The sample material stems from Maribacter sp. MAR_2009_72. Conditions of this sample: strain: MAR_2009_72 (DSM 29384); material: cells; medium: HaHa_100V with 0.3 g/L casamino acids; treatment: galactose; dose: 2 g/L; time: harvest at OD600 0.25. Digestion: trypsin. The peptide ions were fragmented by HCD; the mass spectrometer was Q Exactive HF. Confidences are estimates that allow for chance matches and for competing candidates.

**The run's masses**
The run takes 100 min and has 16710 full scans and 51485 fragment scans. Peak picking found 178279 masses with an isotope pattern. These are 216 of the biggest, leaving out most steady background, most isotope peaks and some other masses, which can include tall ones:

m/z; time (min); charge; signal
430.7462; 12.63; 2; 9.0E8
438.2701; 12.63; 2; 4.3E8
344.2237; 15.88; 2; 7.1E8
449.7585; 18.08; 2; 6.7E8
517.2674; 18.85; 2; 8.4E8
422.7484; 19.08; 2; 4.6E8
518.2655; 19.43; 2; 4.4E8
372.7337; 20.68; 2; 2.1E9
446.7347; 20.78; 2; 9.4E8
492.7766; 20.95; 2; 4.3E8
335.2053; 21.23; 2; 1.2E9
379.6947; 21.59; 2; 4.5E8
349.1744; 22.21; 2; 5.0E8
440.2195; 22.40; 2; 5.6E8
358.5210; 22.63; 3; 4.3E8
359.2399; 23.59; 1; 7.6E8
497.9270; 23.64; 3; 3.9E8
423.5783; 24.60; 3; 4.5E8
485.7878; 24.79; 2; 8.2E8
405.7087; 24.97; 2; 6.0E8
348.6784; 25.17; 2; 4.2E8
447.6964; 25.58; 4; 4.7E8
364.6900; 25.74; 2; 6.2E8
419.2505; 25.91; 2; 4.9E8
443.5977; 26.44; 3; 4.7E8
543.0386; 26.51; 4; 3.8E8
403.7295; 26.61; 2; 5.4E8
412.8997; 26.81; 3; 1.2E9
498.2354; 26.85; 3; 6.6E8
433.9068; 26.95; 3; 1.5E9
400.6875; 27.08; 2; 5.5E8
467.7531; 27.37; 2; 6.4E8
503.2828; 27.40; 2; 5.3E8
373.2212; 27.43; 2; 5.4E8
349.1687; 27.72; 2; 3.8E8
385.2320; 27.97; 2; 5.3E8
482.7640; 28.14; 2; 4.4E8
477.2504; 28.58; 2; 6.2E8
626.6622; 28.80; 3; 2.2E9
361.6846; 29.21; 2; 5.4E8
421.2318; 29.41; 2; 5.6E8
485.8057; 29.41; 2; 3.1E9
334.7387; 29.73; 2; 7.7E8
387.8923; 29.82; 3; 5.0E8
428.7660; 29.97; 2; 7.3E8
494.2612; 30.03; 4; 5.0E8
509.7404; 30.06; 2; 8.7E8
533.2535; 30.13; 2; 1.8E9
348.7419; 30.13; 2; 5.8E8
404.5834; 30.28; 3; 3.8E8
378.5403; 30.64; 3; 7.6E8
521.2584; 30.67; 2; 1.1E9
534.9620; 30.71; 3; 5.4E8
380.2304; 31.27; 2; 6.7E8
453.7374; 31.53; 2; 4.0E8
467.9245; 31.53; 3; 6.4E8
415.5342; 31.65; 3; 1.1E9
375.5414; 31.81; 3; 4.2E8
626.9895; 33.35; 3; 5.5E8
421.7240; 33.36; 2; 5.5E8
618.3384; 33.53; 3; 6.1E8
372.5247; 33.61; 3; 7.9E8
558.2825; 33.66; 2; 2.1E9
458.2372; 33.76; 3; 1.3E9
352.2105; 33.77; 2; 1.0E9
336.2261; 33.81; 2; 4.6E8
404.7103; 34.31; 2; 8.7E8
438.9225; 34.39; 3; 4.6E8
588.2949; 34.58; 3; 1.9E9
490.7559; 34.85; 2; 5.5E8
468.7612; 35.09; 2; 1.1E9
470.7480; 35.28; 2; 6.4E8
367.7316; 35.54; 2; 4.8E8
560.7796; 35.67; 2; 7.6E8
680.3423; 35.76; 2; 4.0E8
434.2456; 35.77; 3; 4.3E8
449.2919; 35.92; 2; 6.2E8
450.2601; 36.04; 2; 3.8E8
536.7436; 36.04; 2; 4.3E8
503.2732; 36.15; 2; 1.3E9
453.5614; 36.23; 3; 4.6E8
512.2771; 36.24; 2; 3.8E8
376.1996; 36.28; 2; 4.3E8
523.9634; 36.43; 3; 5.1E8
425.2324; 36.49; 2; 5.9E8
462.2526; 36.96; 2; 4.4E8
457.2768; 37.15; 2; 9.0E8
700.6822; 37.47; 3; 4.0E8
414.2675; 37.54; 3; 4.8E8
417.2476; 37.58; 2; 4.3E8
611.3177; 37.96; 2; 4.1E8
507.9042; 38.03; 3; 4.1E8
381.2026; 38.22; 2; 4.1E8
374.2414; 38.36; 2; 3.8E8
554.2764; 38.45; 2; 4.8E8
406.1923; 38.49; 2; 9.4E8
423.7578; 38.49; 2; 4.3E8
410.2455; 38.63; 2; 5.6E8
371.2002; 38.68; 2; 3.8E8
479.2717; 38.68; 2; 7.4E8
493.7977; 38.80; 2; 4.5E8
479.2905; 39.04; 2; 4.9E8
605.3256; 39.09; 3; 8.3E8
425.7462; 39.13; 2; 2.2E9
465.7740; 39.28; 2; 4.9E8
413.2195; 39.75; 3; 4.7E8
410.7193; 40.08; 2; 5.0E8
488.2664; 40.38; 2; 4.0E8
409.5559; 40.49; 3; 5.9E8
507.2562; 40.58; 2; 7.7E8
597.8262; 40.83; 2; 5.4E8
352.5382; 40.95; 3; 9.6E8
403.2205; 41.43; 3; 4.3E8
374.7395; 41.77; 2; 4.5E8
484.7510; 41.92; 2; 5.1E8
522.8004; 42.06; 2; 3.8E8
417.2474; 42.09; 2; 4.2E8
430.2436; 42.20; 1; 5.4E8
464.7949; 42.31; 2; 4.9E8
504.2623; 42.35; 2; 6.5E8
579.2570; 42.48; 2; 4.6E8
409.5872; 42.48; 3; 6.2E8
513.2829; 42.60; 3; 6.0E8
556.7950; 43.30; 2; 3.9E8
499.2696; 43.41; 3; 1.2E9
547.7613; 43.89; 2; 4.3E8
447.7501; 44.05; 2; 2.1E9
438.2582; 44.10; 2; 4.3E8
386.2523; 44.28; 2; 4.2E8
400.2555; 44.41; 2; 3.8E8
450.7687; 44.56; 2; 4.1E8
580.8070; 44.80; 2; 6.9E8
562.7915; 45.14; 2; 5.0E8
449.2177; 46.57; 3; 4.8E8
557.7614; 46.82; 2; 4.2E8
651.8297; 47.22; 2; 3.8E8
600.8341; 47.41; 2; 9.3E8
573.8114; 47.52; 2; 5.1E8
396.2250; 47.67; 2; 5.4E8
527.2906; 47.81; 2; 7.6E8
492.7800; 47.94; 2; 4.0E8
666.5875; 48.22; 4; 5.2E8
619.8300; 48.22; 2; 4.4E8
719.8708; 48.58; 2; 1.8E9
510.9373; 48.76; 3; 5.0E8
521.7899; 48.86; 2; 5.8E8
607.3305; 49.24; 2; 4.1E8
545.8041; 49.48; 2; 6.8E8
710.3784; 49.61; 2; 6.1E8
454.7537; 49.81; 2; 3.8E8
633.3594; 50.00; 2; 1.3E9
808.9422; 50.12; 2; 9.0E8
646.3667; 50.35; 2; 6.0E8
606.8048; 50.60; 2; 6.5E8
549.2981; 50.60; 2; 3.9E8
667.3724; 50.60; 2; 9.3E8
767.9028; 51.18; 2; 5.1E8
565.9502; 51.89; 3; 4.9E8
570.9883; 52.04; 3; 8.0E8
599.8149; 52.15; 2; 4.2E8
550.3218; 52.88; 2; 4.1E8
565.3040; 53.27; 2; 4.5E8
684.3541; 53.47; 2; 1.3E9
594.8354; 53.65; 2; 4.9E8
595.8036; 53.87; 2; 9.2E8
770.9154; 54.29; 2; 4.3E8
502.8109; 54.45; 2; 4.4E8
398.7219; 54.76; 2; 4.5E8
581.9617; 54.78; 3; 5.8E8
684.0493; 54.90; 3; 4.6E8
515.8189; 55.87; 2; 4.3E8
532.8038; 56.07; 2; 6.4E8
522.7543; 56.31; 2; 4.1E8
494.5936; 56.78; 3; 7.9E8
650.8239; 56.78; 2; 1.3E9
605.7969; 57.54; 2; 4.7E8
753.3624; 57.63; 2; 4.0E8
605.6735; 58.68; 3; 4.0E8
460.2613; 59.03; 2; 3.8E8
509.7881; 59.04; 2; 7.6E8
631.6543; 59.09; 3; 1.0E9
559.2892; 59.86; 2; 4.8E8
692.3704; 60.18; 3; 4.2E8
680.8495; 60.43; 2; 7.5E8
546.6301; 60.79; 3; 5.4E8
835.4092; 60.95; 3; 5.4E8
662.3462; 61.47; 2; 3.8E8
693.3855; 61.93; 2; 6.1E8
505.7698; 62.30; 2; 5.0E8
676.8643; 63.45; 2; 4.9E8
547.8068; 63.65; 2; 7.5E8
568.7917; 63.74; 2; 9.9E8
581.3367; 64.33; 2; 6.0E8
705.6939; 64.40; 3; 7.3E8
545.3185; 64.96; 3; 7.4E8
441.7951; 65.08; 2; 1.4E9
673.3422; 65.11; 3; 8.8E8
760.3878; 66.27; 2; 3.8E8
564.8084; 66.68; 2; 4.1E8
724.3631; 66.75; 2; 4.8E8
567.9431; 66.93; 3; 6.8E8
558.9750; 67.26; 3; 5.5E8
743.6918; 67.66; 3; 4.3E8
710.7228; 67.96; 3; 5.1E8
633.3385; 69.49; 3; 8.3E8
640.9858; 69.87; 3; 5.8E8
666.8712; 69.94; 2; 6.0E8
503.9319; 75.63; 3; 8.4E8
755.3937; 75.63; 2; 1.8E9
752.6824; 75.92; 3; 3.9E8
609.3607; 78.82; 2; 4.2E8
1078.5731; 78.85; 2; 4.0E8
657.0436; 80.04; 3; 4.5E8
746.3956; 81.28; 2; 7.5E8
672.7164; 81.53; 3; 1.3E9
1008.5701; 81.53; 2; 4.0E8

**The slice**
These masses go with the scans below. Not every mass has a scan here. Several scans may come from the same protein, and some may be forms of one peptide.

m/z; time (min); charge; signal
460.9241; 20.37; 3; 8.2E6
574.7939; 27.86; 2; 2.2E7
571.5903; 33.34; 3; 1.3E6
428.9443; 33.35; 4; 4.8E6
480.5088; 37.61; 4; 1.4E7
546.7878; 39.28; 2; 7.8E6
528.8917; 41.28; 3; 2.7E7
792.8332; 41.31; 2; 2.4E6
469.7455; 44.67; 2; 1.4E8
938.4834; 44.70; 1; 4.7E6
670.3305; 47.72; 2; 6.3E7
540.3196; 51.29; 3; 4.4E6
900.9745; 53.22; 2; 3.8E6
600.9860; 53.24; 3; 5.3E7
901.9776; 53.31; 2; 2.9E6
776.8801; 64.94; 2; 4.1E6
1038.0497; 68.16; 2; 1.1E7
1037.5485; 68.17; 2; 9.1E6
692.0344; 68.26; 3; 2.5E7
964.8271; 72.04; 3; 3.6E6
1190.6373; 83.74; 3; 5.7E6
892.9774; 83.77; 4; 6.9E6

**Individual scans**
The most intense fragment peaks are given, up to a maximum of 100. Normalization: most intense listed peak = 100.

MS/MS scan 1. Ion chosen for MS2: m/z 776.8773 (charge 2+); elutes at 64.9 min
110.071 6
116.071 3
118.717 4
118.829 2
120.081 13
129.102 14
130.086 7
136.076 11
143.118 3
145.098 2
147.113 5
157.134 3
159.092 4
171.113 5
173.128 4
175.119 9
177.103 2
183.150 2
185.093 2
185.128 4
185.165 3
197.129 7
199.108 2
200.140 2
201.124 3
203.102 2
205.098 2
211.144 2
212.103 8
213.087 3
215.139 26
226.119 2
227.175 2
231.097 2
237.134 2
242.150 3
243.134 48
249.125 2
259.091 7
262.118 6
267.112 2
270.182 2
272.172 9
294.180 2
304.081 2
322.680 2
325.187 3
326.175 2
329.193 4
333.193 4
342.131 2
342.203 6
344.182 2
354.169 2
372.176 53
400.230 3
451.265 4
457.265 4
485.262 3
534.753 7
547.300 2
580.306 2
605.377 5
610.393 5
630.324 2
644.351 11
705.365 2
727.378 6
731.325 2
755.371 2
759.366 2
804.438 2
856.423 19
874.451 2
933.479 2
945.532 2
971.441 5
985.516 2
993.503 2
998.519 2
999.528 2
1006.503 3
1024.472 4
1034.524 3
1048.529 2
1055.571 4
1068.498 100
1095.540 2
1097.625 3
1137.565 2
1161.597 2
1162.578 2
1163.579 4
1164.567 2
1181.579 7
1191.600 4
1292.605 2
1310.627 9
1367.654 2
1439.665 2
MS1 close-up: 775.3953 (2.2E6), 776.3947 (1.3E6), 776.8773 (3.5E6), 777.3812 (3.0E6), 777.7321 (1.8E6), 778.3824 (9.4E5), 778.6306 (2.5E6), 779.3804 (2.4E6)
Assignment: IEEIPDEFELYR
Posterior probability: 99%
Peak labels: 1068.498 [y8]; 372.176 [b3]; 243.134 [b2]; 215.139 [a2]; 856.423 [y6]; 120.081 [imm F]; 136.076 [imm Y]; 1310.627 [y10]; 175.119 [y1]; 1181.579 [y9]; 534.753 [y8^2]; 259.091 [EE internal]; 727.378 [y5]; 971.441 [y7]; 451.265 [y3]; 457.265 [a4]; 1163.579 [y9-H2O]; 213.087 [PD internal]; 485.262 [b4]; 354.169 [b3-H2O]; 211.144 [IP internal]; 231.097 [EE-CO internal]; 731.325 [PDEFEL internal]; 183.150 [IP-CO internal]; 185.093 [PD-CO internal]; 344.182 [a3]; 342.131 [PDE internal]; 580.306 [y4]; 1292.605 [y10-H2O]; 1164.567 [y9-NH3]; 1439.665 [y11]

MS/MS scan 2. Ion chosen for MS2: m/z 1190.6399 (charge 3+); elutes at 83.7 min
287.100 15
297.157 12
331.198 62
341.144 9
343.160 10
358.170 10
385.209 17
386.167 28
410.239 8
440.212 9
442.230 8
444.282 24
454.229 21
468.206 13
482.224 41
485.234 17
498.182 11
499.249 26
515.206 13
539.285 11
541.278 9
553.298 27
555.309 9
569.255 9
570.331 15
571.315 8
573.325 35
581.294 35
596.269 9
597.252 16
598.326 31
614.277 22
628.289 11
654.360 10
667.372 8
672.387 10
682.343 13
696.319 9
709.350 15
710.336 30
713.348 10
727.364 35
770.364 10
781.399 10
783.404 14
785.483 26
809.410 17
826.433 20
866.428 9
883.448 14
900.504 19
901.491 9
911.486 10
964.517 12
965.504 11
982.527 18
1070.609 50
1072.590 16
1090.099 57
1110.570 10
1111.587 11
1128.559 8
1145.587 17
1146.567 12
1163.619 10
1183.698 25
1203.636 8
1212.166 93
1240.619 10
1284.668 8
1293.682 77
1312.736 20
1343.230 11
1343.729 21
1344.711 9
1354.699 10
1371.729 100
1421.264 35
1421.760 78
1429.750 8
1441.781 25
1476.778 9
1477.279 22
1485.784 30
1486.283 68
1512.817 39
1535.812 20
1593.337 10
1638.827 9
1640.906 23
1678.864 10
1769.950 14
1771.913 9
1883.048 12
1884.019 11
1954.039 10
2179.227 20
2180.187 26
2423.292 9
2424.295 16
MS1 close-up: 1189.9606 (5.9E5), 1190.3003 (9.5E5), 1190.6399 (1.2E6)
Assignment: LVGDNVEVGVYPFPQALEKAEELGLDLVEISPK as its M+2 isotope
Posterior probability: 99%
Source protein: Translation initiation factor IF-3 (SAMN05192540_2409, A0A1H4PXI9, Maribacter dokdonensis)
Peak labels: 1371.729 [y25^2]; 1212.166 [y22^2]; 1421.760 [y26^2+i]; 1293.682 [y23^2]; 1486.283 [y27^2+i]; 331.198 [y3]; 1090.099 [y20^2]; 1070.609 [y10]; 482.224 [b5-NH3]; 1512.817 [y14]; 573.325 [y5]; 1421.264 [y26^2]; 727.364 [b7]; 581.294 [b6-NH3]; 598.326 [b6]; 1485.784 [y27^2]; 710.336 [b7-NH3]; 386.167 [VGDN internal]; 785.483 [y7]; 499.249 [b5]; 1441.781 [y13]; 1183.698 [y11]; 444.282 [y4]; 1640.906 [y15]; 1477.279 [y27-NH3^2]; 1343.729 [y24^2+i]; 1312.736 [y12]; 826.433 [b8]; 2179.227 [y20]; 900.504 [y8]; 982.527 [b10]; 809.410 [b8-NH3]; 1145.587 [b11]; 385.209 [b4]; 2424.295 [y22+i]; 709.350 [b7-H2O]; 287.100 [GDN internal]; 1769.950 [y16]; 883.448 [b9]; 1883.048 [y17]; 297.157 [PQA internal]; 964.517 [b10-H2O]; 965.504 [b10-NH3]; 539.285 [PQALE internal]; 1343.230 [y24^2]; 1240.619 [b23-H2O^2]; 343.160 [NVE internal]; 1163.619 [y21^2]; 672.387 [y6]; 1954.039 [y18]; 654.360 [PFPQAL internal]; 866.428 [b9-NH3]; 2423.292 [y22]; 555.309 [y5-H2O]; 541.278 [PFPQA internal]; 1476.778 [y27-H2O^2]; 442.230 [NVEV internal]; 1203.636 [y22-NH3^2]; 1128.559 [b21^2]; 1284.668 [y23-H2O^2]; 410.239 [PQAL internal]

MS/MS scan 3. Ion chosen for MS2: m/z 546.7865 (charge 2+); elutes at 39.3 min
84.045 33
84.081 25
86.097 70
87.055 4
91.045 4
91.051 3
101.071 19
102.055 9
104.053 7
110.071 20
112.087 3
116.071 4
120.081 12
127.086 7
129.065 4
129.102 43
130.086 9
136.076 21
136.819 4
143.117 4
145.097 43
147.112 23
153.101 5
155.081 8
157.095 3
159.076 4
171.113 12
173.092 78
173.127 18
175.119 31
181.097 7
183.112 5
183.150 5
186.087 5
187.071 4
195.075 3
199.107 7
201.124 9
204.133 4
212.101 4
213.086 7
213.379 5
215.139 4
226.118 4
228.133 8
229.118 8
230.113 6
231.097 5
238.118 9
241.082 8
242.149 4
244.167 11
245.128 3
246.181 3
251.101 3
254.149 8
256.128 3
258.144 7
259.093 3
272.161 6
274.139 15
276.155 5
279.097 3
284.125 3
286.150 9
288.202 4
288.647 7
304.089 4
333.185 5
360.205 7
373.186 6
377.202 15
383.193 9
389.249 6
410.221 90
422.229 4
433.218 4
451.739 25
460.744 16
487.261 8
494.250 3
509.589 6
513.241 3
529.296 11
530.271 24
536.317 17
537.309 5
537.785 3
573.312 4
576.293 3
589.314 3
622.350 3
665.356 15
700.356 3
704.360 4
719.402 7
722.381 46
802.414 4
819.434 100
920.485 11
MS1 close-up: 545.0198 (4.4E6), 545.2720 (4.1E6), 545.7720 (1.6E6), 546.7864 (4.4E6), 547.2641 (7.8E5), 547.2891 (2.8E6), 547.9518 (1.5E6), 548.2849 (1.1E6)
Assignment: TATPGEFTLR
Posterior probability: 99%
Peak labels: 819.434 [y7]; 410.221 [y7^2]; 173.092 [b2]; 86.097 [imm L/I]; 722.381 [y6]; 145.097 [a2]; 84.045 [imm E-H2O]; 175.119 [y1]; 451.739 [y8-H2O^2]; 536.317 [y4]; 460.744 [y8^2]; 274.139 [b3]; 665.356 [y5]; 171.113 [TP-CO internal]; 120.081 [imm F]; 920.485 [y8]; 102.055 [imm E]; 155.081 [b2-H2O]; 487.261 [y9-H2O^2]; 181.097 [TP-H2O internal]; 199.107 [TP internal]; 389.249 [y3]; 333.185 [y5^2]; 802.414 [y7-NH3]; 159.076 [GE-CO internal]; 288.202 [y2]; 187.071 [GE internal]; 215.139 [TL internal]; 284.125 [PGE internal]; 112.087 [imm R-NH3]; 256.128 [b3-H2O]; 537.785 [precursor-H2O^2]

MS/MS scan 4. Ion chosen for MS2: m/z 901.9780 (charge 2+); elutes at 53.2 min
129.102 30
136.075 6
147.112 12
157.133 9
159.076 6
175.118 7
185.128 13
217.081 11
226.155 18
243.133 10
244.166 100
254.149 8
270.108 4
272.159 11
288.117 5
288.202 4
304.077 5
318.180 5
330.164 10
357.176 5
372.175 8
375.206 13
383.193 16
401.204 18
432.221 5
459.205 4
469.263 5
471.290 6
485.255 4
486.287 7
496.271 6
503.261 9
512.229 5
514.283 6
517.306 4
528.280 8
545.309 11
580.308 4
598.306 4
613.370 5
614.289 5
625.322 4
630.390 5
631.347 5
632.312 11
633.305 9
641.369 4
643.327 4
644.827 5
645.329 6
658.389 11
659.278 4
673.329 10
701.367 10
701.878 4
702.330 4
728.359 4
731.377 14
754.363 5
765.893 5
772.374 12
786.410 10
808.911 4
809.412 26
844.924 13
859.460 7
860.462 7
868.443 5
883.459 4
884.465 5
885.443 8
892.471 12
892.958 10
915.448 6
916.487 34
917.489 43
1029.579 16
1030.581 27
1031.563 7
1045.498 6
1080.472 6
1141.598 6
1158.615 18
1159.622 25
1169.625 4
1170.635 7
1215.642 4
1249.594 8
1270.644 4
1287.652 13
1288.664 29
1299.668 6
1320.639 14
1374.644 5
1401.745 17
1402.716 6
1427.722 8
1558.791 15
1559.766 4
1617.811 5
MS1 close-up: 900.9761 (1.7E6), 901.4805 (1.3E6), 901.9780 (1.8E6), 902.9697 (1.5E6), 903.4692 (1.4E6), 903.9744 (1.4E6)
Assignment: LASELEELGKVEQMPK as its M+2 isotope
Posterior probability: 99%
Source protein: Translation initiation factor IF-3 (SAMN05192540_2409, A0A1H4PXI9, Maribacter dokdonensis)
Peak labels: 244.166 [y2]; 917.489 [y8+i]; 916.487 [y8]; 129.102 [y1-H2O]; 1288.664 [y11+i]; 1030.581 [y9+i]; 809.412 [y14^2+i]; 1159.622 [y10+i]; 401.204 [b4]; 226.155 [y2-H2O]; 1158.615 [y10]; 1029.579 [y9]; 383.193 [b4-H2O]; 731.377 [y6]; 375.206 [y3]; 185.128 [b2]; 1287.652 [y11]; 892.471 [precursor-NH3^2]; 147.112 [y1]; 772.374 [b7]; 632.312 [y5]; 272.159 [b3]; 330.164 [SEL internal]; 503.261 [y4]; 157.133 [a2]; 372.175 [ELE internal]; 254.149 [b3-H2O]; 885.443 [b8]; 860.462 [y7+i]; 859.460 [y7]; 486.287 [a5]; 1170.635 [b11+i]; 496.271 [b5-H2O]; 514.283 [b5]; 1141.598 [y10-NH3]; 357.176 [VEQ internal]; 754.363 [b7-H2O]; 614.289 [y5-H2O]; 288.117 [ASE internal]; 643.327 [b6]; 1169.625 [b11]; 625.322 [b6-H2O]; 270.108 [ASE-H2O internal]; 1270.644 [y11-NH3]; 485.255 [y4-H2O]; 808.911 [y14^2]; 459.205 [SELE internal]

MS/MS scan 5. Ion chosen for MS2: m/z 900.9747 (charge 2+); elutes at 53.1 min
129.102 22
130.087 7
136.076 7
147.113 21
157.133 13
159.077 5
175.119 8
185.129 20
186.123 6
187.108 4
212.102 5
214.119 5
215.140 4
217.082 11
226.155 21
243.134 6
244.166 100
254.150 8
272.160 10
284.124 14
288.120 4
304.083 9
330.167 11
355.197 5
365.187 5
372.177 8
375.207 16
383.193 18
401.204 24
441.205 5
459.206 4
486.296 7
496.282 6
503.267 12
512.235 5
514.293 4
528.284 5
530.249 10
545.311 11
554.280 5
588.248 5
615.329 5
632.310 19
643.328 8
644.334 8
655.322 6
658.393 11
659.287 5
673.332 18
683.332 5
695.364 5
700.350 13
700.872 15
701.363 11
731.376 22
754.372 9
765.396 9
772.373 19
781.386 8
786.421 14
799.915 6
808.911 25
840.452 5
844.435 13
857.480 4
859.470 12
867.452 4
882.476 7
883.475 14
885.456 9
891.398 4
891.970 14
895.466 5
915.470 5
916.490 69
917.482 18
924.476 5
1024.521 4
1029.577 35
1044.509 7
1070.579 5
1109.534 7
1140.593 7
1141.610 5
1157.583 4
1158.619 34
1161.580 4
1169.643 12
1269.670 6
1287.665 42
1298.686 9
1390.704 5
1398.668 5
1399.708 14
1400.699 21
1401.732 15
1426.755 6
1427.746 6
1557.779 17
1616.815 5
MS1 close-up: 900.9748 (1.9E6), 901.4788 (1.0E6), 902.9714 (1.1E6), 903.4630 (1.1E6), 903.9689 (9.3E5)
Assignment: LASELEELGKVEQMPK
Posterior probability: 99%
Source protein: Translation initiation factor IF-3 (SAMN05192540_2409, A0A1H4PXI9, Maribacter dokdonensis)
Peak labels: 244.166 [y2]; 916.490 [y8]; 1287.665 [y11]; 1029.577 [y9]; 1158.619 [y10]; 808.911 [y14^2]; 401.204 [b4]; 731.376 [y6]; 129.102 [y1-H2O]; 147.113 [y1]; 226.155 [y2-H2O]; 185.129 [b2]; 632.310 [y5]; 772.373 [b7]; 383.193 [b4-H2O]; 1557.779 [b14]; 375.207 [y3]; 700.872 [y12^2]; 891.970 [precursor-H2O^2]; 844.435 [y15^2]; 157.133 [a2]; 503.267 [y4]; 859.470 [y7]; 1169.643 [b11]; 217.082 [SE internal]; 330.167 [SEL internal]; 272.160 [b3]; 1298.686 [b12]; 885.456 [b8]; 765.396 [y13^2]; 644.334 [y11^2]; 372.177 [ELE internal]; 254.150 [b3-H2O]; 643.328 [b6]; 486.296 [a5]; 130.087 [y1-NH3]; 1427.746 [b13+i]; 243.134 [EL internal]; 799.915 [y14-H2O^2]; 186.123 [GK internal]; 496.282 [b5-H2O]; 1426.755 [b13]; 1616.815 [y14]; 924.476 [b9-H2O]; 159.077 [AS internal]; 1070.579 [b10]; 459.206 [SELE internal]; 288.120 [ASE internal]; 867.452 [b8-H2O]; 514.293 [b5]; 215.140 [EL-CO internal]

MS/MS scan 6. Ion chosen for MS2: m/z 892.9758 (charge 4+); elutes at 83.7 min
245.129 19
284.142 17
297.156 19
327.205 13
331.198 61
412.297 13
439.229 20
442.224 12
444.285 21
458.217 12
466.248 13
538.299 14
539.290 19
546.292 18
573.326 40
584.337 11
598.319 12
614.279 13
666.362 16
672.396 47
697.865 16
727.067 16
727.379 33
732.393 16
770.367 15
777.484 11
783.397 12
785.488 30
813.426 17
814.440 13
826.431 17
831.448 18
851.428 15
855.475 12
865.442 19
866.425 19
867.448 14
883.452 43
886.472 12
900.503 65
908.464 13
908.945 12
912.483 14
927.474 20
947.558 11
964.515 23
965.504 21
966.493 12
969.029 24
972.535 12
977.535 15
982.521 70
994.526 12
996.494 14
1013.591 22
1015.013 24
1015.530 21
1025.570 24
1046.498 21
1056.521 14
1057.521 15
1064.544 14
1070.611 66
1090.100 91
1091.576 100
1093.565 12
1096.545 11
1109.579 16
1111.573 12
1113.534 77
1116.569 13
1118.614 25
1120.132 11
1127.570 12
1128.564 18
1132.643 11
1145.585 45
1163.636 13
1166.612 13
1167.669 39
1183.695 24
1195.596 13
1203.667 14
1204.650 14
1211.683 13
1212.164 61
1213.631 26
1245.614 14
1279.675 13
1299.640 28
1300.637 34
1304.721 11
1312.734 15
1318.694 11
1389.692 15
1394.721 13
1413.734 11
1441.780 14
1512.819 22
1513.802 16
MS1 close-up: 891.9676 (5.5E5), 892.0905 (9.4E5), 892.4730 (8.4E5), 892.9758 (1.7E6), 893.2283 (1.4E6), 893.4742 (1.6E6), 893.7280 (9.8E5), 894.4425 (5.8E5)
Assignment: LVGDNVEVGVYPFPQALEKAEELGLDLVEISPK as its M+1 isotope
Posterior probability: 99%
Source protein: Translation initiation factor IF-3 (SAMN05192540_2409, A0A1H4PXI9, Maribacter dokdonensis)
Peak labels: 1090.100 [y20^2]; 982.521 [b10]; 1070.611 [y10]; 900.503 [y8]; 1212.164 [y22^2]; 331.198 [y3]; 672.396 [y6]; 1145.585 [b11]; 883.452 [b9]; 573.326 [y5]; 1183.695 [y11]; 969.029 [y18-NH3^2]; 964.515 [b10-H2O]; 1512.819 [y14]; 1013.591 [y9]; 965.504 [b10-NH3]; 444.285 [y4]; 866.425 [b9-NH3]; 245.129 [PF internal]; 297.156 [PQA internal]; 865.442 [b9-H2O]; 1128.564 [b11-H2O+i]; 826.431 [b8]; 727.067 [y20^3]; 1312.734 [y12]; 977.535 [y18^2]; 1441.780 [y13]; 1163.636 [y21^2]; 1127.570 [b11-H2O]; 598.319 [b6]

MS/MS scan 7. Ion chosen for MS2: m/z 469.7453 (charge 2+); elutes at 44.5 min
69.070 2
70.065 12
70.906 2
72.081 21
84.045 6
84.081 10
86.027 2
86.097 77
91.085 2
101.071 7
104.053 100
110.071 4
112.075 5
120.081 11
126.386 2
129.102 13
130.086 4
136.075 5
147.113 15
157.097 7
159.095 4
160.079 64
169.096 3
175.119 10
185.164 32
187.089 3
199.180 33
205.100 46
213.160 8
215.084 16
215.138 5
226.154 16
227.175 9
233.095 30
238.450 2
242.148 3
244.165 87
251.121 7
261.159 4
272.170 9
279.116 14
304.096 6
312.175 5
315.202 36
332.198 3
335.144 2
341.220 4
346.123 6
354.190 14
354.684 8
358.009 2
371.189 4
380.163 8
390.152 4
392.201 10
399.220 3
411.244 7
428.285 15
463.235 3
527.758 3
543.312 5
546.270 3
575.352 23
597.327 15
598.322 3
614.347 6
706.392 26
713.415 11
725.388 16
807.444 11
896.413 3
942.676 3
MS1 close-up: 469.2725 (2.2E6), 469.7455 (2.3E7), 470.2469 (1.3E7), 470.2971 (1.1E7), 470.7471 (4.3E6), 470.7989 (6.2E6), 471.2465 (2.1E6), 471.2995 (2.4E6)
Assignment: MTMFIAPK
Posterior probability: 99%
Source protein: Translation initiation factor IF-3 (SAMN05192540_2409, A0A1H4PXI9, Maribacter dokdonensis)
Peak labels: 104.053 [imm M]; 244.165 [y2]; 86.097 [imm L/I]; 205.100 [a2]; 315.202 [y3]; 233.095 [b2]; 706.392 [y6]; 575.352 [y5]; 215.084 [b2-H2O]; 226.154 [y2-H2O]; 428.285 [y4]; 147.113 [y1]; 279.116 [MF internal]; 129.102 [y1-H2O]; 70.065 [imm P]; 120.081 [imm F]; 807.444 [y7]; 84.081 [imm K-NH3]; 392.201 [MFI internal]; 380.163 [TMF internal]; 251.121 [MF-CO internal]; 346.123 [b3-H2O]; 261.159 [FI internal]; 130.086 [y1-NH3]; 463.235 [MFIA internal]; 332.198 [FIA internal]; 169.096 [AP internal]

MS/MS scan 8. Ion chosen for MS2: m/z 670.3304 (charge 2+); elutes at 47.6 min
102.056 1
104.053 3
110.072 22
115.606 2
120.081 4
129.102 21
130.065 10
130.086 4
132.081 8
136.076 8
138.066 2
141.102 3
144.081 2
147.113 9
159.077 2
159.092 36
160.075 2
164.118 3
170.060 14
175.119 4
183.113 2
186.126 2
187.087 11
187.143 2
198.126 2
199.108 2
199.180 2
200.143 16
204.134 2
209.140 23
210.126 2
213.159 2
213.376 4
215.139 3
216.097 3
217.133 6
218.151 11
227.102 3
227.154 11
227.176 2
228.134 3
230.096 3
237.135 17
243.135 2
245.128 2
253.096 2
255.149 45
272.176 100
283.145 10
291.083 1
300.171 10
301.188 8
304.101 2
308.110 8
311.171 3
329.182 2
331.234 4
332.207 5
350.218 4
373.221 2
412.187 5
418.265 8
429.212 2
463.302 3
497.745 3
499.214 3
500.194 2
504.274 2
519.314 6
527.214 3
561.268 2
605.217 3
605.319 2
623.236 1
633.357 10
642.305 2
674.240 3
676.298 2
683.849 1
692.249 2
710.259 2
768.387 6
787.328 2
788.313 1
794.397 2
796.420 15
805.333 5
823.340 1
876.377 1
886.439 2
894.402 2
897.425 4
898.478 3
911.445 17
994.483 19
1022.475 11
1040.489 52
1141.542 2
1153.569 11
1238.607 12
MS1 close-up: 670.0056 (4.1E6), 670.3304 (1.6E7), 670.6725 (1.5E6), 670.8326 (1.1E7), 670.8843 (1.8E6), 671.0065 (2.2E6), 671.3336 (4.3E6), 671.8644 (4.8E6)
Assignment: WIEDYNTSIAK
Posterior probability: 99%
Peak labels: 272.176 [a2]; 1040.489 [y9]; 159.092 [imm W]; 129.102 [y1-H2O]; 911.445 [y8]; 796.420 [y7]; 218.151 [y2]; 1022.475 [y9-H2O]; 1153.569 [y10]; 300.171 [b2]; 633.357 [y6]; 147.113 [y1]; 136.076 [imm Y]; 418.265 [y4]; 519.314 [y5]; 331.234 [y3]; 130.086 [y1-NH3]; 216.097 [NT internal]; 215.139 [IE-CO internal]; 429.212 [b3]; 243.135 [IE internal]; 102.056 [imm E]

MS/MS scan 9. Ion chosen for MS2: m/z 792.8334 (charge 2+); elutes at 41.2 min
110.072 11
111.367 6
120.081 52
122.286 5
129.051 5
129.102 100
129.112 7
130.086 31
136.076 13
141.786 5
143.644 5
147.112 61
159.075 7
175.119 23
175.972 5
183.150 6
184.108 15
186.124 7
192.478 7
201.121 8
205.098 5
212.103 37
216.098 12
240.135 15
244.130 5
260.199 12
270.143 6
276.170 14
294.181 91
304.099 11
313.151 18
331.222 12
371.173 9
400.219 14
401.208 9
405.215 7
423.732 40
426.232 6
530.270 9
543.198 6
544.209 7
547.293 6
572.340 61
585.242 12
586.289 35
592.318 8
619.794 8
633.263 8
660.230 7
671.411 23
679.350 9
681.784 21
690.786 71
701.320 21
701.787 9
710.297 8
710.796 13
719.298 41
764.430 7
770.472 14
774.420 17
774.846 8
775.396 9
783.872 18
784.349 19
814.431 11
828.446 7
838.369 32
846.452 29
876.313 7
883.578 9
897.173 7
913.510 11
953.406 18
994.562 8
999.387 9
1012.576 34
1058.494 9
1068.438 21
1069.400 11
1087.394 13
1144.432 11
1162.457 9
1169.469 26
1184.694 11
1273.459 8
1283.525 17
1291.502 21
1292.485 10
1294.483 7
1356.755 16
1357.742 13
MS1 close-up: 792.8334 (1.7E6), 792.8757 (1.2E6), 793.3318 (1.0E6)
Assignment: FGPNTDDHDYEFK
Posterior probability: 99%
Source protein: Translation initiation factor IF-3 (SAMN05192540_2409, A0A1H4PXI9, Maribacter dokdonensis)
Peak labels: 129.102 [y1-H2O]; 294.181 [y2]; 690.786 [y11^2]; 147.112 [y1]; 120.081 [imm F]; 719.298 [y12^2]; 212.103 [PN internal]; 586.289 [y4]; 838.369 [y6]; 130.086 [y1-NH3]; 1169.469 [y9]; 1291.502 [b11]; 681.784 [y11-H2O^2]; 701.320 [y5]; 1068.438 [y8]; 953.406 [y7]; 313.151 [PNT internal]; 1283.525 [y10]; 184.108 [PN-CO internal]; 276.170 [y2-H2O]; 710.796 [y12-NH3^2]; 136.076 [imm Y]; 216.098 [NT internal]; 585.242 [y9^2]; 1144.432 [b10-H2O]; 110.072 [imm H]; 1162.457 [b10]; 999.387 [b9]; 1273.459 [b11-H2O]; 710.297 [y12-H2O^2]; 633.263 [y10-H2O^2]; 405.215 [y3-H2O]; 205.098 [b2]

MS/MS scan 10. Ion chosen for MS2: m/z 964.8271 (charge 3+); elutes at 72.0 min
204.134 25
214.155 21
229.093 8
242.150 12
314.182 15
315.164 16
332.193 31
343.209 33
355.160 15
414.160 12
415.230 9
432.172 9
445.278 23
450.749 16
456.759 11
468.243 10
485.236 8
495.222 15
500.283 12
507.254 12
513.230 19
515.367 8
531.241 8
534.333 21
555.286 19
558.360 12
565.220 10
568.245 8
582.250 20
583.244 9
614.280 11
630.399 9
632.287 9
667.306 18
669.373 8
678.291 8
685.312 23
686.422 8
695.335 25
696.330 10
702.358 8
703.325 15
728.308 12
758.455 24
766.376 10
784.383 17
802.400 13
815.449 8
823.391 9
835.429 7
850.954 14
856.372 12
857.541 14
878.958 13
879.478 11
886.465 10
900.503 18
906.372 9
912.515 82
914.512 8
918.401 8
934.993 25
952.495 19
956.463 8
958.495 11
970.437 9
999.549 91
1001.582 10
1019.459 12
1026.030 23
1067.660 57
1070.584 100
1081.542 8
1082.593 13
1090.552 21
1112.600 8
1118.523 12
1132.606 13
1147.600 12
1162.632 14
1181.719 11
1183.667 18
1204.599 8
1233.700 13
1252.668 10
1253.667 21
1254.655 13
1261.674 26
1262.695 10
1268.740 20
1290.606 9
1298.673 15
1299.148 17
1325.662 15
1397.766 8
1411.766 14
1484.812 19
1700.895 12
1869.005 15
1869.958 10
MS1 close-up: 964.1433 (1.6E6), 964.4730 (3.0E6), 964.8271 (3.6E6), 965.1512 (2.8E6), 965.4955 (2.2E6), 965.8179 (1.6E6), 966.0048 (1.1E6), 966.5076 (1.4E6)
Assignment: QLENNLEFFSNASESNPLVQDVIKR as its M+1 isotope
Posterior probability: 90%
Other candidates: QLENN(deam)LEFFSNASESNPLVQDVIKR - 5%
Peak labels, assuming the first: 1067.660 [y9]; 695.335 [b6-NH3]; 758.455 [y6]; 1026.030 [y18^2]; 214.155 [a2]; 1090.552 [y19^2]; 534.333 [y9^2]; 582.250 [b5-NH3]; 1268.740 [y11]; 952.495 [y17^2]; 1484.812 [y13]; 1325.662 [y23^2]; 878.958 [y16^2]; 242.150 [b2]; 1118.523 [b9-NH3]; 1181.719 [y10]; 958.495 [precursor-H2O^3]; 630.399 [y5]; 823.391 [b7-H2O]; 1081.542 [y19-H2O^2]; 485.236 [b4]; 515.367 [y4]; 1397.766 [y12]

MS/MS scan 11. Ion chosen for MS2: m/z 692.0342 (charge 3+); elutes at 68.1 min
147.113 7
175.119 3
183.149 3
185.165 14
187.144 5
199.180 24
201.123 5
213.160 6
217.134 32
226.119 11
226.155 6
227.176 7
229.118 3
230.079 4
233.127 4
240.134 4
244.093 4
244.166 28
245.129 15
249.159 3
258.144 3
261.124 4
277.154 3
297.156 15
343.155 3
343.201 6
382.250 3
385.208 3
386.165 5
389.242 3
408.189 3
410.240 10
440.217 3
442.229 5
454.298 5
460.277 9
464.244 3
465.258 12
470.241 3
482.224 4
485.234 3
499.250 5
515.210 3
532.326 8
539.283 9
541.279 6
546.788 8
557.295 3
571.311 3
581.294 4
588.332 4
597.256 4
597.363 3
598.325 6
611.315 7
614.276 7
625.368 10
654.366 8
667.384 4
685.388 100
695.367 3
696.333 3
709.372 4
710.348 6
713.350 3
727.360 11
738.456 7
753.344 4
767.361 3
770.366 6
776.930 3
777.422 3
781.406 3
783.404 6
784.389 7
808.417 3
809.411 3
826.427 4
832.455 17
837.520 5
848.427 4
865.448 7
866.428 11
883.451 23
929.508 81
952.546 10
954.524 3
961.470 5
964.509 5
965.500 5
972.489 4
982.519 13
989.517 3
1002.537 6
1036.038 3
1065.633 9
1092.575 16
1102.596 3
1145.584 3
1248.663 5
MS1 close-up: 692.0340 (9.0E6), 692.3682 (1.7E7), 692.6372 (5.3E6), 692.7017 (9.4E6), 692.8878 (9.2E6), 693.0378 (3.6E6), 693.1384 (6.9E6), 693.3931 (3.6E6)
Assignment: LVGDNVEVGVYPFPQALEK
Posterior probability: 99%
Source protein: Translation initiation factor IF-3 (SAMN05192540_2409, A0A1H4PXI9, Maribacter dokdonensis)
Peak labels: 685.388 [y6]; 929.508 [y8]; 217.134 [PF-CO internal]; 883.451 [b9]; 832.455 [y7]; 1092.575 [y9]; 245.129 [PF internal]; 297.156 [PQA internal]; 185.165 [a2]; 982.519 [b10]; 465.258 [y8^2]; 727.360 [b7]; 226.119 [PQ internal]; 866.428 [b9-NH3]; 410.240 [PQAL internal]; 460.277 [y4]; 539.283 [PQALE internal]; 546.788 [y9^2]; 147.113 [y1]; 865.448 [b9-H2O]; 343.201 [y6^2]; 598.325 [b6]; 213.160 [b2]; 541.279 [PFPQA internal]; 386.165 [VGDN internal]; 442.229 [NVEV internal]; 964.509 [b10-H2O]; 201.123 [VE-CO internal]; 965.500 [b10-NH3]; 1248.663 [y11]; 499.250 [b5]; 581.294 [b6-NH3]; 972.489 [y18-NH3^2]; 826.427 [b8]; 261.124 [YP internal]; 230.079 [DN internal]; 667.384 [y6-H2O]; 482.224 [b5-NH3]; 588.332 [y5]; 233.127 [YP-CO internal]; 389.242 [y3]; 258.144 [y2-H2O]; 809.411 [b8-NH3]; 229.118 [VE internal]; 954.524 [a10]; 571.311 [y5-NH3]; 470.241 [PFPQ internal]; 408.189 [YPF internal]; 808.417 [b8-H2O]; 1145.584 [b11]; 385.208 [b4]

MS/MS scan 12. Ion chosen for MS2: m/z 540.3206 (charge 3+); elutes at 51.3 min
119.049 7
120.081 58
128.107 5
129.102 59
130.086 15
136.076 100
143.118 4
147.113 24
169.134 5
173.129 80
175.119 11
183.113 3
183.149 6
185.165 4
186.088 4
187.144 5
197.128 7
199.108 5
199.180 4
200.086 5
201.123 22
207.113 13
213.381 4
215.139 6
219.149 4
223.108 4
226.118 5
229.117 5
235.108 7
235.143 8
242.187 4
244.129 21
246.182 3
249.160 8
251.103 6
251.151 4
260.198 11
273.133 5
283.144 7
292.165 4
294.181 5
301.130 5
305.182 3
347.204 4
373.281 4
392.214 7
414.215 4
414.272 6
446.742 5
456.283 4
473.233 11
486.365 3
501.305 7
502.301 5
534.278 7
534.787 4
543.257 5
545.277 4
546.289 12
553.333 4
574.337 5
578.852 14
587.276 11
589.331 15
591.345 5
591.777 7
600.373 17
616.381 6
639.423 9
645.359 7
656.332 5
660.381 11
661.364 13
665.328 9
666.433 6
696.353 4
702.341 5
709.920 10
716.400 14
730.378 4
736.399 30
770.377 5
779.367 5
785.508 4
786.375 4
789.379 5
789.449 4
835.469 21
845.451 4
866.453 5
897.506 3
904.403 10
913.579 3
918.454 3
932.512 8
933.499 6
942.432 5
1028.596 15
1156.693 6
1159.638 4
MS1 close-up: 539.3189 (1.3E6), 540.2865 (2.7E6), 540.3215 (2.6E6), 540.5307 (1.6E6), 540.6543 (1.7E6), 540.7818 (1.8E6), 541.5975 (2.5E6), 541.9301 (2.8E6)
Assignment: SIVYKDQGEILLLK
Posterior probability: 99%
Source protein: a variant or close relative of Translation initiation factor IF-3 (SAMN05192540_2409, A0A1H4PXI9, Maribacter dokdonensis)
Peak labels: 136.076 [imm Y]; 173.129 [a2]; 129.102 [y1-H2O]; 147.113 [y1]; 201.123 [b2]; 1028.596 [y9]; 130.086 [y1-NH3]; 578.852 [y10^2]; 660.381 [y11^2]; 260.198 [y2]; 709.920 [y12^2]; 1156.693 [y10]; 591.345 [b5]; 187.144 [y3^2]; 785.508 [y7]; 373.281 [y3]; 913.579 [y8]; 486.365 [y4]; 183.113 [b2-H2O]
Looks chimeric with: IKVDPIYFDYDKSNITAR, charge 4, m/z 540.29; its peaks: 175.119 [y1]; 242.187 [b2]; 347.204 [y3]; 456.283 [b4]; 553.333 [b5]; 661.364 [y6]

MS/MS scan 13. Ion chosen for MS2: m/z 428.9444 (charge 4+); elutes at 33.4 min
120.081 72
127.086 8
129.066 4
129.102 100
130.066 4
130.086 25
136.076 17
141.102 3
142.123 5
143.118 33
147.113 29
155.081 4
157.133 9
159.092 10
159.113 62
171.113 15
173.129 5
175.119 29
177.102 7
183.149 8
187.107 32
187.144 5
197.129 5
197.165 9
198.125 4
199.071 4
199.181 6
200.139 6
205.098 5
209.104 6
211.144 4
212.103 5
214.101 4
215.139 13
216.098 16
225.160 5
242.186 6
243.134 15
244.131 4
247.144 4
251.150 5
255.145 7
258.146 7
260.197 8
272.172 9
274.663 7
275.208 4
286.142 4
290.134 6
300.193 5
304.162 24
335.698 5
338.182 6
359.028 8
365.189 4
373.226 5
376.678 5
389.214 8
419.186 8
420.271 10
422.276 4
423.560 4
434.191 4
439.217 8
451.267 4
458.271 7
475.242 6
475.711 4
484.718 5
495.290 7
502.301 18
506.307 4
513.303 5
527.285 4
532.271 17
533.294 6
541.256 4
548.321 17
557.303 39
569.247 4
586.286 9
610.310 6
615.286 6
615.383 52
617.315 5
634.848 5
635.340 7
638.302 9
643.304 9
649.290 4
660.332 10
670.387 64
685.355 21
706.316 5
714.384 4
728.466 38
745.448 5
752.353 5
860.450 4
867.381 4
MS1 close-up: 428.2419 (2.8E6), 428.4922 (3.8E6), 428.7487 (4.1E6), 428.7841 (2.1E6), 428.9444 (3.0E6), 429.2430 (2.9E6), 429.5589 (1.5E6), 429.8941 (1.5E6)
Relative to scan 9, this peptide measures about 128.10 Da heavier. Recurring here: scan 9's b2 and y1. Moved by the same mass, divided by the ion's charge: scan 9's y2 to 422.276 (y3 here), y4 to 714.384 (y5 here), y9^2 to 649.290 (y10^2 here).
Assignment: FGPNTDDHDYEFKK
Posterior probability: 90%
Source protein: Translation initiation factor IF-3 (SAMN05192540_2409, A0A1H4PXI9, Maribacter dokdonensis)
Peak labels: 129.102 [y1-H2O]; 120.081 [imm F]; 147.113 [y1]; 130.086 [y1-NH3]; 136.076 [imm Y]; 177.102 [a2]; 205.098 [b2]; 706.316 [y11^2]; 649.290 [y10^2]; 422.276 [y3]; 541.256 [y8^2]; 275.208 [y2]; 714.384 [y5]

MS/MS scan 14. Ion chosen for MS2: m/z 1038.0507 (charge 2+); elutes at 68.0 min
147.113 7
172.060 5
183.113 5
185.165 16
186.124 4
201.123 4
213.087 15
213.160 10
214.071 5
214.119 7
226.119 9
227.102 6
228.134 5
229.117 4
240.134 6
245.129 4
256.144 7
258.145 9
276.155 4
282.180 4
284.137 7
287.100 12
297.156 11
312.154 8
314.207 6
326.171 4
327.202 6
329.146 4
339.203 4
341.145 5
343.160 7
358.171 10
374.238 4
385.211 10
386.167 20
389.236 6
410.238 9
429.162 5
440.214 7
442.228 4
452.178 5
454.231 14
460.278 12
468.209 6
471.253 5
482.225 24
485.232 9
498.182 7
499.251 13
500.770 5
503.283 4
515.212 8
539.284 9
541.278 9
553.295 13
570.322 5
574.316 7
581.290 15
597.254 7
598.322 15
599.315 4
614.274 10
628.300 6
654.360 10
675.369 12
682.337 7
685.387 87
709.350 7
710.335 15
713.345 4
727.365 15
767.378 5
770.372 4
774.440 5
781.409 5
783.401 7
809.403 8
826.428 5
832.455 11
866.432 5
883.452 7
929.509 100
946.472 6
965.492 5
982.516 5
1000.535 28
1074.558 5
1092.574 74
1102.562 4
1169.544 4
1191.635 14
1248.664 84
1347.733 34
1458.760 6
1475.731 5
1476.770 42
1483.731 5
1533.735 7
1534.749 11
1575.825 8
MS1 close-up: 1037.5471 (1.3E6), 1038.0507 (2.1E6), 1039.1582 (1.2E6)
Assignment: LVGDNVEVGVYPFPQALEK as its M+1 isotope
Posterior probability: 99%
Source protein: Translation initiation factor IF-3 (SAMN05192540_2409, A0A1H4PXI9, Maribacter dokdonensis)
Peak labels: 929.509 [y8]; 685.387 [y6]; 1248.664 [y11]; 1092.574 [y9]; 1476.770 [y13]; 1347.733 [y12]; 482.225 [b5-NH3]; 386.167 [VGDN internal]; 185.165 [a2]; 727.365 [b7]; 598.322 [b6]; 710.335 [b7-NH3]; 581.290 [b6-NH3]; 1191.635 [y10]; 499.251 [b5]; 460.278 [y4]; 287.100 [GDN internal]; 297.156 [PQA internal]; 832.455 [y7]; 654.360 [PFPQAL internal]; 385.211 [b4]; 213.160 [b2]; 258.145 [y2-H2O]; 410.238 [PQAL internal]; 539.284 [PQALE internal]; 226.119 [PQ internal]; 541.278 [PFPQA internal]; 1575.825 [y14]; 809.403 [b8-NH3]; 343.160 [NVE internal]; 147.113 [y1]; 709.350 [b7-H2O]; 214.119 [NV internal]; 883.452 [b9]; 1458.760 [y13-H2O]; 389.236 [y3]; 570.322 [y5-H2O]; 866.432 [b9-NH3]; 826.428 [b8]; 1074.558 [y9-H2O]; 965.492 [b10-NH3]; 471.253 [a5]; 982.516 [b10]; 329.146 [DNV internal]; 201.123 [VE-CO internal]; 442.228 [NVEV internal]; 276.155 [y2]; 245.129 [PF internal]; 186.124 [NV-CO internal]; 229.117 [VE internal]

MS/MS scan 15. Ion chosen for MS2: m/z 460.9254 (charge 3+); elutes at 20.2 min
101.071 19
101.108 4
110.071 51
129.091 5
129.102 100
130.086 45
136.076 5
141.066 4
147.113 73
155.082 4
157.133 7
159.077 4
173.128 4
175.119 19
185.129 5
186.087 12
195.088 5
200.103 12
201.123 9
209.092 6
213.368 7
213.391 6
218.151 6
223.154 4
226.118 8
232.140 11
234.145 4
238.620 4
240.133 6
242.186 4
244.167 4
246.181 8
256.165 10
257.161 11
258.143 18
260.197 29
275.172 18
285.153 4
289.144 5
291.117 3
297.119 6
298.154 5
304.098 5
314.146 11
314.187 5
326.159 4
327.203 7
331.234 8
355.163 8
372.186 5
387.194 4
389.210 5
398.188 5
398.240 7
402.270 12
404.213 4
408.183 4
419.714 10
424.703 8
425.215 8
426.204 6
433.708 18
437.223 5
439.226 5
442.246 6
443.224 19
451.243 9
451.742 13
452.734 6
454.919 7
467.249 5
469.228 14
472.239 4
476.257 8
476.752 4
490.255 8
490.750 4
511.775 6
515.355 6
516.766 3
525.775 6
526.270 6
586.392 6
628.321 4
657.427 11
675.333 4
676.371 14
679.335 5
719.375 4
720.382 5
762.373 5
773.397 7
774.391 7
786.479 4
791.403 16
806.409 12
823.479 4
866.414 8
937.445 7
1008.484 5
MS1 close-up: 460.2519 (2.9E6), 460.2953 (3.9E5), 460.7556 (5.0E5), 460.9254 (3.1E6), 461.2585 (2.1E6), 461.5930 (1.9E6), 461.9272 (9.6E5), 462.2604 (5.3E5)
Assignment: HGNKGTEAAIAAIK
Posterior probability: 99%
Source protein: 6,7-dimethyl-8-ribityllumazine synthase (ribH, A0ABY0UJA7, Maribacter dokdonensis)
Peak labels: 129.102 [y1-H2O]; 147.113 [y1]; 110.071 [imm H]; 130.086 [y1-NH3]; 260.197 [y2]; 433.708 [b9^2]; 402.270 [y4]; 657.427 [y7]; 256.165 [AAI internal]; 490.255 [b10^2]; 424.703 [b9-H2O^2]; 866.414 [b9]; 331.234 [y3]; 454.919 [precursor-H2O^3]; 327.203 [AAIA internal]; 515.355 [y5]; 525.775 [b11^2]; 586.392 [y6]; 289.144 [b6-H2O^2]; 437.223 [b4]; 398.188 [b8^2]; 195.088 [b2]; 298.154 [b6^2]; 238.620 [b5-H2O^2]; 786.479 [y8]; 101.108 [imm K]; 242.186 [y2-H2O]; 516.766 [b11-H2O^2]; 291.117 [b3-H2O]

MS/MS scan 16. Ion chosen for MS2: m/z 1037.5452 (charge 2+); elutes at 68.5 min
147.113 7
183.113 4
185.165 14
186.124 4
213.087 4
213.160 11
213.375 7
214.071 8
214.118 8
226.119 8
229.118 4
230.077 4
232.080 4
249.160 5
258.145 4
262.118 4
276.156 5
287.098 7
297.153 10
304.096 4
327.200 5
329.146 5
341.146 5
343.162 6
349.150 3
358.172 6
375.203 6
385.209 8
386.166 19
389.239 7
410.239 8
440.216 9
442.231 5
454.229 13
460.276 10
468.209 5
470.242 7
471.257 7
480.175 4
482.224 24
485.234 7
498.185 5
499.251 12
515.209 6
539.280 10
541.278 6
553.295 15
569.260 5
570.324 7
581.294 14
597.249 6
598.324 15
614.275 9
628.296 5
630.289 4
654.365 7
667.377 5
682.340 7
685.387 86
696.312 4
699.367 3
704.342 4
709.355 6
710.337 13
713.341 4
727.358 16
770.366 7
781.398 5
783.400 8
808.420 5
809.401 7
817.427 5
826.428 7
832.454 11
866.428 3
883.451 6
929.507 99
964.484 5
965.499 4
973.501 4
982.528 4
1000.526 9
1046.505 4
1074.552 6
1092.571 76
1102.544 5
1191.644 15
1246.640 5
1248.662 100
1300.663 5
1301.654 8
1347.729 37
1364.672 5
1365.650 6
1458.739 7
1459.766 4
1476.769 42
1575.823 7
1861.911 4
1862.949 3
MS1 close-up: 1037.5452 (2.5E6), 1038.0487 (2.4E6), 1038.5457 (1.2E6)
The same neutral mass as scan 11, in a different charge state and at about the same time. The peaks in common include that scan's y1, y3, y4, y6, y7, y8, y9 and y11.
Assignment: LVGDNVEVGVYPFPQALEK
Posterior probability: 99%
Source protein: Translation initiation factor IF-3 (SAMN05192540_2409, A0A1H4PXI9, Maribacter dokdonensis)
Peak labels: 1248.662 [y11]; 929.507 [y8]; 685.387 [y6]; 1092.571 [y9]; 1476.769 [y13]; 1347.729 [y12]; 482.224 [b5-NH3]; 386.166 [VGDN internal]; 727.358 [b7]; 1191.644 [y10]; 598.324 [b6]; 581.294 [b6-NH3]; 185.165 [a2]; 710.337 [b7-NH3]; 499.251 [b5]; 213.160 [b2]; 832.454 [y7]; 297.153 [PQA internal]; 539.280 [PQALE internal]; 460.276 [y4]; 226.119 [PQ internal]; 410.239 [PQAL internal]; 385.209 [b4]; 214.118 [NV internal]; 147.113 [y1]; 654.365 [PFPQAL internal]; 287.098 [GDN internal]; 826.428 [b8]; 470.242 [PFPQ internal]; 471.257 [a5]; 809.401 [b8-NH3]; 389.239 [y3]; 1575.823 [y14]; 570.324 [y5-H2O]; 541.278 [PFPQA internal]; 1074.552 [y9-H2O]; 709.355 [b7-H2O]; 883.451 [b9]; 343.162 [NVE internal]; 808.420 [b8-H2O]; 276.156 [y2]; 667.377 [y6-H2O]; 329.146 [DNV internal]; 442.231 [NVEV internal]; 186.124 [NV-CO internal]; 258.145 [y2-H2O]; 1861.911 [y17]; 230.077 [DN internal]; 982.528 [b10]; 965.499 [b10-NH3]; 229.118 [VE internal]; 866.428 [b9-NH3]; 699.367 [a7]

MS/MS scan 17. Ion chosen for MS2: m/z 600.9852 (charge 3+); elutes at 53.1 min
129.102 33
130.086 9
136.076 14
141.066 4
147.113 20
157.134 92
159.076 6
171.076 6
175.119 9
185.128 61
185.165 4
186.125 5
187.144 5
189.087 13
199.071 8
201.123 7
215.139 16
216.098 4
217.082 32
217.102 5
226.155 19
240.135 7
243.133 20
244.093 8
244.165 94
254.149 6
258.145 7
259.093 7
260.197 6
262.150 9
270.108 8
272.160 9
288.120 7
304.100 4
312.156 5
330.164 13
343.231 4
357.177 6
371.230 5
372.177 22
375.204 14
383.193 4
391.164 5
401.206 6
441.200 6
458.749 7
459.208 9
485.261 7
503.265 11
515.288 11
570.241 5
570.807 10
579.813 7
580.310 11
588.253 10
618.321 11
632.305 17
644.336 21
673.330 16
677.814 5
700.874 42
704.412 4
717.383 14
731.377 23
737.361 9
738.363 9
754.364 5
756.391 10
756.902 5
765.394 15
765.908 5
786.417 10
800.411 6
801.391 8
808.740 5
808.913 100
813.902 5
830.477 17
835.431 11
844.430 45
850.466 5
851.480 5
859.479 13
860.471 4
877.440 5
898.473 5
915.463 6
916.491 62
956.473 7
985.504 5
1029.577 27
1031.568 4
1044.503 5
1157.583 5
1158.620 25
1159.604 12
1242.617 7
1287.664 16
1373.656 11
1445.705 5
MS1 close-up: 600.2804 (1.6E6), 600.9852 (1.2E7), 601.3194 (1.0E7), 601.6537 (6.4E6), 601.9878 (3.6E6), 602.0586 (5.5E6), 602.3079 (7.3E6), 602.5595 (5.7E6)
The same neutral mass as scan 5, at another charge and at about the same time. Recurring here: that scan's y9, y10, y11, y11^2, y12^2, y13^2, y14^2 and y15^2.
Assignment: LASELEELGKVEQMPK
Posterior probability: 99%
Source protein: Translation initiation factor IF-3 (SAMN05192540_2409, A0A1H4PXI9, Maribacter dokdonensis)
Peak labels: 808.913 [y14^2]; 244.165 [y2]; 157.134 [a2]; 916.491 [y8]; 185.128 [b2]; 844.430 [y15^2]; 700.874 [y12^2]; 129.102 [y1-H2O]; 217.082 [SE internal]; 1029.577 [y9]; 1158.620 [y10]; 731.377 [y6]; 372.177 [ELE internal]; 644.336 [y11^2]; 243.133 [EL internal]; 147.113 [y1]; 226.155 [y2-H2O]; 632.305 [y5]; 1287.664 [y11]; 215.139 [EL-CO internal]; 765.394 [y13^2]; 375.204 [y3]; 859.479 [y7]; 330.164 [SEL internal]; 189.087 [SE-CO internal]; 503.265 [y4]; 515.288 [y9^2]; 835.431 [y15-H2O^2]; 570.807 [y10-H2O^2]; 756.391 [y13-H2O^2]; 130.086 [y1-NH3]; 272.160 [b3]; 459.208 [SELE internal]; 199.071 [SE-H2O internal]; 270.108 [ASE-H2O internal]; 288.120 [ASE internal]; 259.093 [EE internal]; 579.813 [y10^2]; 485.261 [LEEL internal]; 458.749 [y8^2]; 159.076 [AS internal]; 401.206 [b4]; 254.149 [b3-H2O]; 357.177 [VEQ internal]; 754.364 [b7-H2O]; 312.156 [SEL-H2O internal]; 186.125 [GK internal]; 898.473 [y8-H2O]; 383.193 [b4-H2O]; 141.066 [AS-H2O internal]

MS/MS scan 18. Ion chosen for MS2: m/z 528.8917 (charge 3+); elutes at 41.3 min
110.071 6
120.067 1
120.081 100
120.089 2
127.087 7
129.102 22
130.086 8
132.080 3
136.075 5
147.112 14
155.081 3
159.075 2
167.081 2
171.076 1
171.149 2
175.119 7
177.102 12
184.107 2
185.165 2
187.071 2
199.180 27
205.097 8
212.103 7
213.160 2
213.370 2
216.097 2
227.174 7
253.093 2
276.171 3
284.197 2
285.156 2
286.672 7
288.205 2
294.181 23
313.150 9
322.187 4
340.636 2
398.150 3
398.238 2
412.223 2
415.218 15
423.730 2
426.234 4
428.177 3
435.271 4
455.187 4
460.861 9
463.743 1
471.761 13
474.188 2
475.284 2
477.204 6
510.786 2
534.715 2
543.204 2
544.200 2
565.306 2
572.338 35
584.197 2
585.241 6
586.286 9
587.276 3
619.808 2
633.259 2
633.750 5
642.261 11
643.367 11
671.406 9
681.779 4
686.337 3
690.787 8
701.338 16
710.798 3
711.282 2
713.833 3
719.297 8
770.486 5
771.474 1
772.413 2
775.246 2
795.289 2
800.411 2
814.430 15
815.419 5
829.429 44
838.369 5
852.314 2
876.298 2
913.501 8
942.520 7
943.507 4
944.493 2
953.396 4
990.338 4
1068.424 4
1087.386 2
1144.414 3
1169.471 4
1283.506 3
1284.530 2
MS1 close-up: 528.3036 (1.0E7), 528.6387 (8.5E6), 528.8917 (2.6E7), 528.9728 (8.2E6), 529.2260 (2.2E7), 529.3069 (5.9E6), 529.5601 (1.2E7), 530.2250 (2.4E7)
Same neutral mass as scan 9, at another charge and at about the same time. The peaks in common include that scan's y6, y7, y8, y9, y9^2, y10, y11^2 and y12^2.
Assignment: FGPNTDDHDYEFK
Posterior probability: 99%
Source protein: Translation initiation factor IF-3 (SAMN05192540_2409, A0A1H4PXI9, Maribacter dokdonensis)
Peak labels: 120.081 [imm F]; 294.181 [y2]; 129.102 [y1-H2O]; 147.112 [y1]; 177.102 [a2]; 642.261 [y10^2]; 313.150 [PNT internal]; 460.861 [y11^3]; 586.286 [y4]; 130.086 [y1-NH3]; 690.787 [y11^2]; 205.097 [b2]; 719.297 [y12^2]; 110.071 [imm H]; 585.241 [y9^2]; 477.204 [y7^2]; 633.750 [y10-NH3^2]; 838.369 [y6]; 136.075 [imm Y]; 1068.424 [y8]; 953.396 [y7]; 1169.471 [y9]; 681.779 [y11-H2O^2]; 1283.506 [y10]; 428.177 [PNTD internal]; 276.171 [y2-H2O]; 633.259 [y10-H2O^2]; 543.204 [PNTDD internal]; 534.715 [y8^2]
Looks chimeric with: LLGEAHFLR, charge 2, m/z 528.30; its peaks: 175.119 [y1]; 227.174 [b2]; 284.197 [b3]; 288.205 [y2]; 435.271 [y3]; 643.367 [y5]; 772.413 [y6]; 829.429 [y7]

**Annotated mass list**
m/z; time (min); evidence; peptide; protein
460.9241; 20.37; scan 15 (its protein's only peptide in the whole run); HGNKGTEAAIAAIK; ribH (rests on one peptide)
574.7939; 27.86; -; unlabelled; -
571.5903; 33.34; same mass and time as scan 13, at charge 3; FGPNTDDHDYEFKK; Translation initiation factor IF-3 (A0A1H4PXI9)
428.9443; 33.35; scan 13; FGPNTDDHDYEFKK; Translation initiation factor IF-3 (A0A1H4PXI9)
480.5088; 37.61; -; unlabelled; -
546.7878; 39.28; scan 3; TATPGEFTLR; -
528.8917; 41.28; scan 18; FGPNTDDHDYEFK; Translation initiation factor IF-3 (A0A1H4PXI9)
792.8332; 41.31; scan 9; FGPNTDDHDYEFK; Translation initiation factor IF-3 (A0A1H4PXI9)
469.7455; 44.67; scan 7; MTMFIAPK; Translation initiation factor IF-3 (A0A1H4PXI9)
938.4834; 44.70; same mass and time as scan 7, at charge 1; MTMFIAPK; Translation initiation factor IF-3 (A0A1H4PXI9)
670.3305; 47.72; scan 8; WIEDYNTSIAK; -
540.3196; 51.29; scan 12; SIVYKDQGEILLLK; a variant or close relative of Translation initiation factor IF-3 (A0A1H4PXI9)
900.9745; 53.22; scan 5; LASELEELGKVEQMPK; Translation initiation factor IF-3 (A0A1H4PXI9)
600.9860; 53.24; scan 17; LASELEELGKVEQMPK; Translation initiation factor IF-3 (A0A1H4PXI9)
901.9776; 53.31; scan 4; LASELEELGKVEQMPK as its M+2 isotope; Translation initiation factor IF-3 (A0A1H4PXI9)
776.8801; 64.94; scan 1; IEEIPDEFELYR; -
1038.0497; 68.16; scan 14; LVGDNVEVGVYPFPQALEK as its M+1 isotope; Translation initiation factor IF-3 (A0A1H4PXI9)
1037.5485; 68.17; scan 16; LVGDNVEVGVYPFPQALEK; Translation initiation factor IF-3 (A0A1H4PXI9)
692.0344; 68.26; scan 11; LVGDNVEVGVYPFPQALEK; Translation initiation factor IF-3 (A0A1H4PXI9)
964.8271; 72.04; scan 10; QLENNLEFFSNASESNPLVQDVIKR as its M+1 isotope; -
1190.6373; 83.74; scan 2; LVGDNVEVGVYPFPQALEKAEELGLDLVEISPK as its M+2 isotope; Translation initiation factor IF-3 (A0A1H4PXI9)
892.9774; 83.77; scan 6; LVGDNVEVGVYPFPQALEKAEELGLDLVEISPK as its M+1 isotope; Translation initiation factor IF-3 (A0A1H4PXI9)

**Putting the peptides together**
- Scans 2, 4, 5, 6, 7, 9, 11, 12, 13, 14, 16, 17 and 18: 7 peptides of Translation initiation factor IF-3 (SAMN05192540_2409, A0A1H4PXI9, Maribacter dokdonensis) or of its close relatives.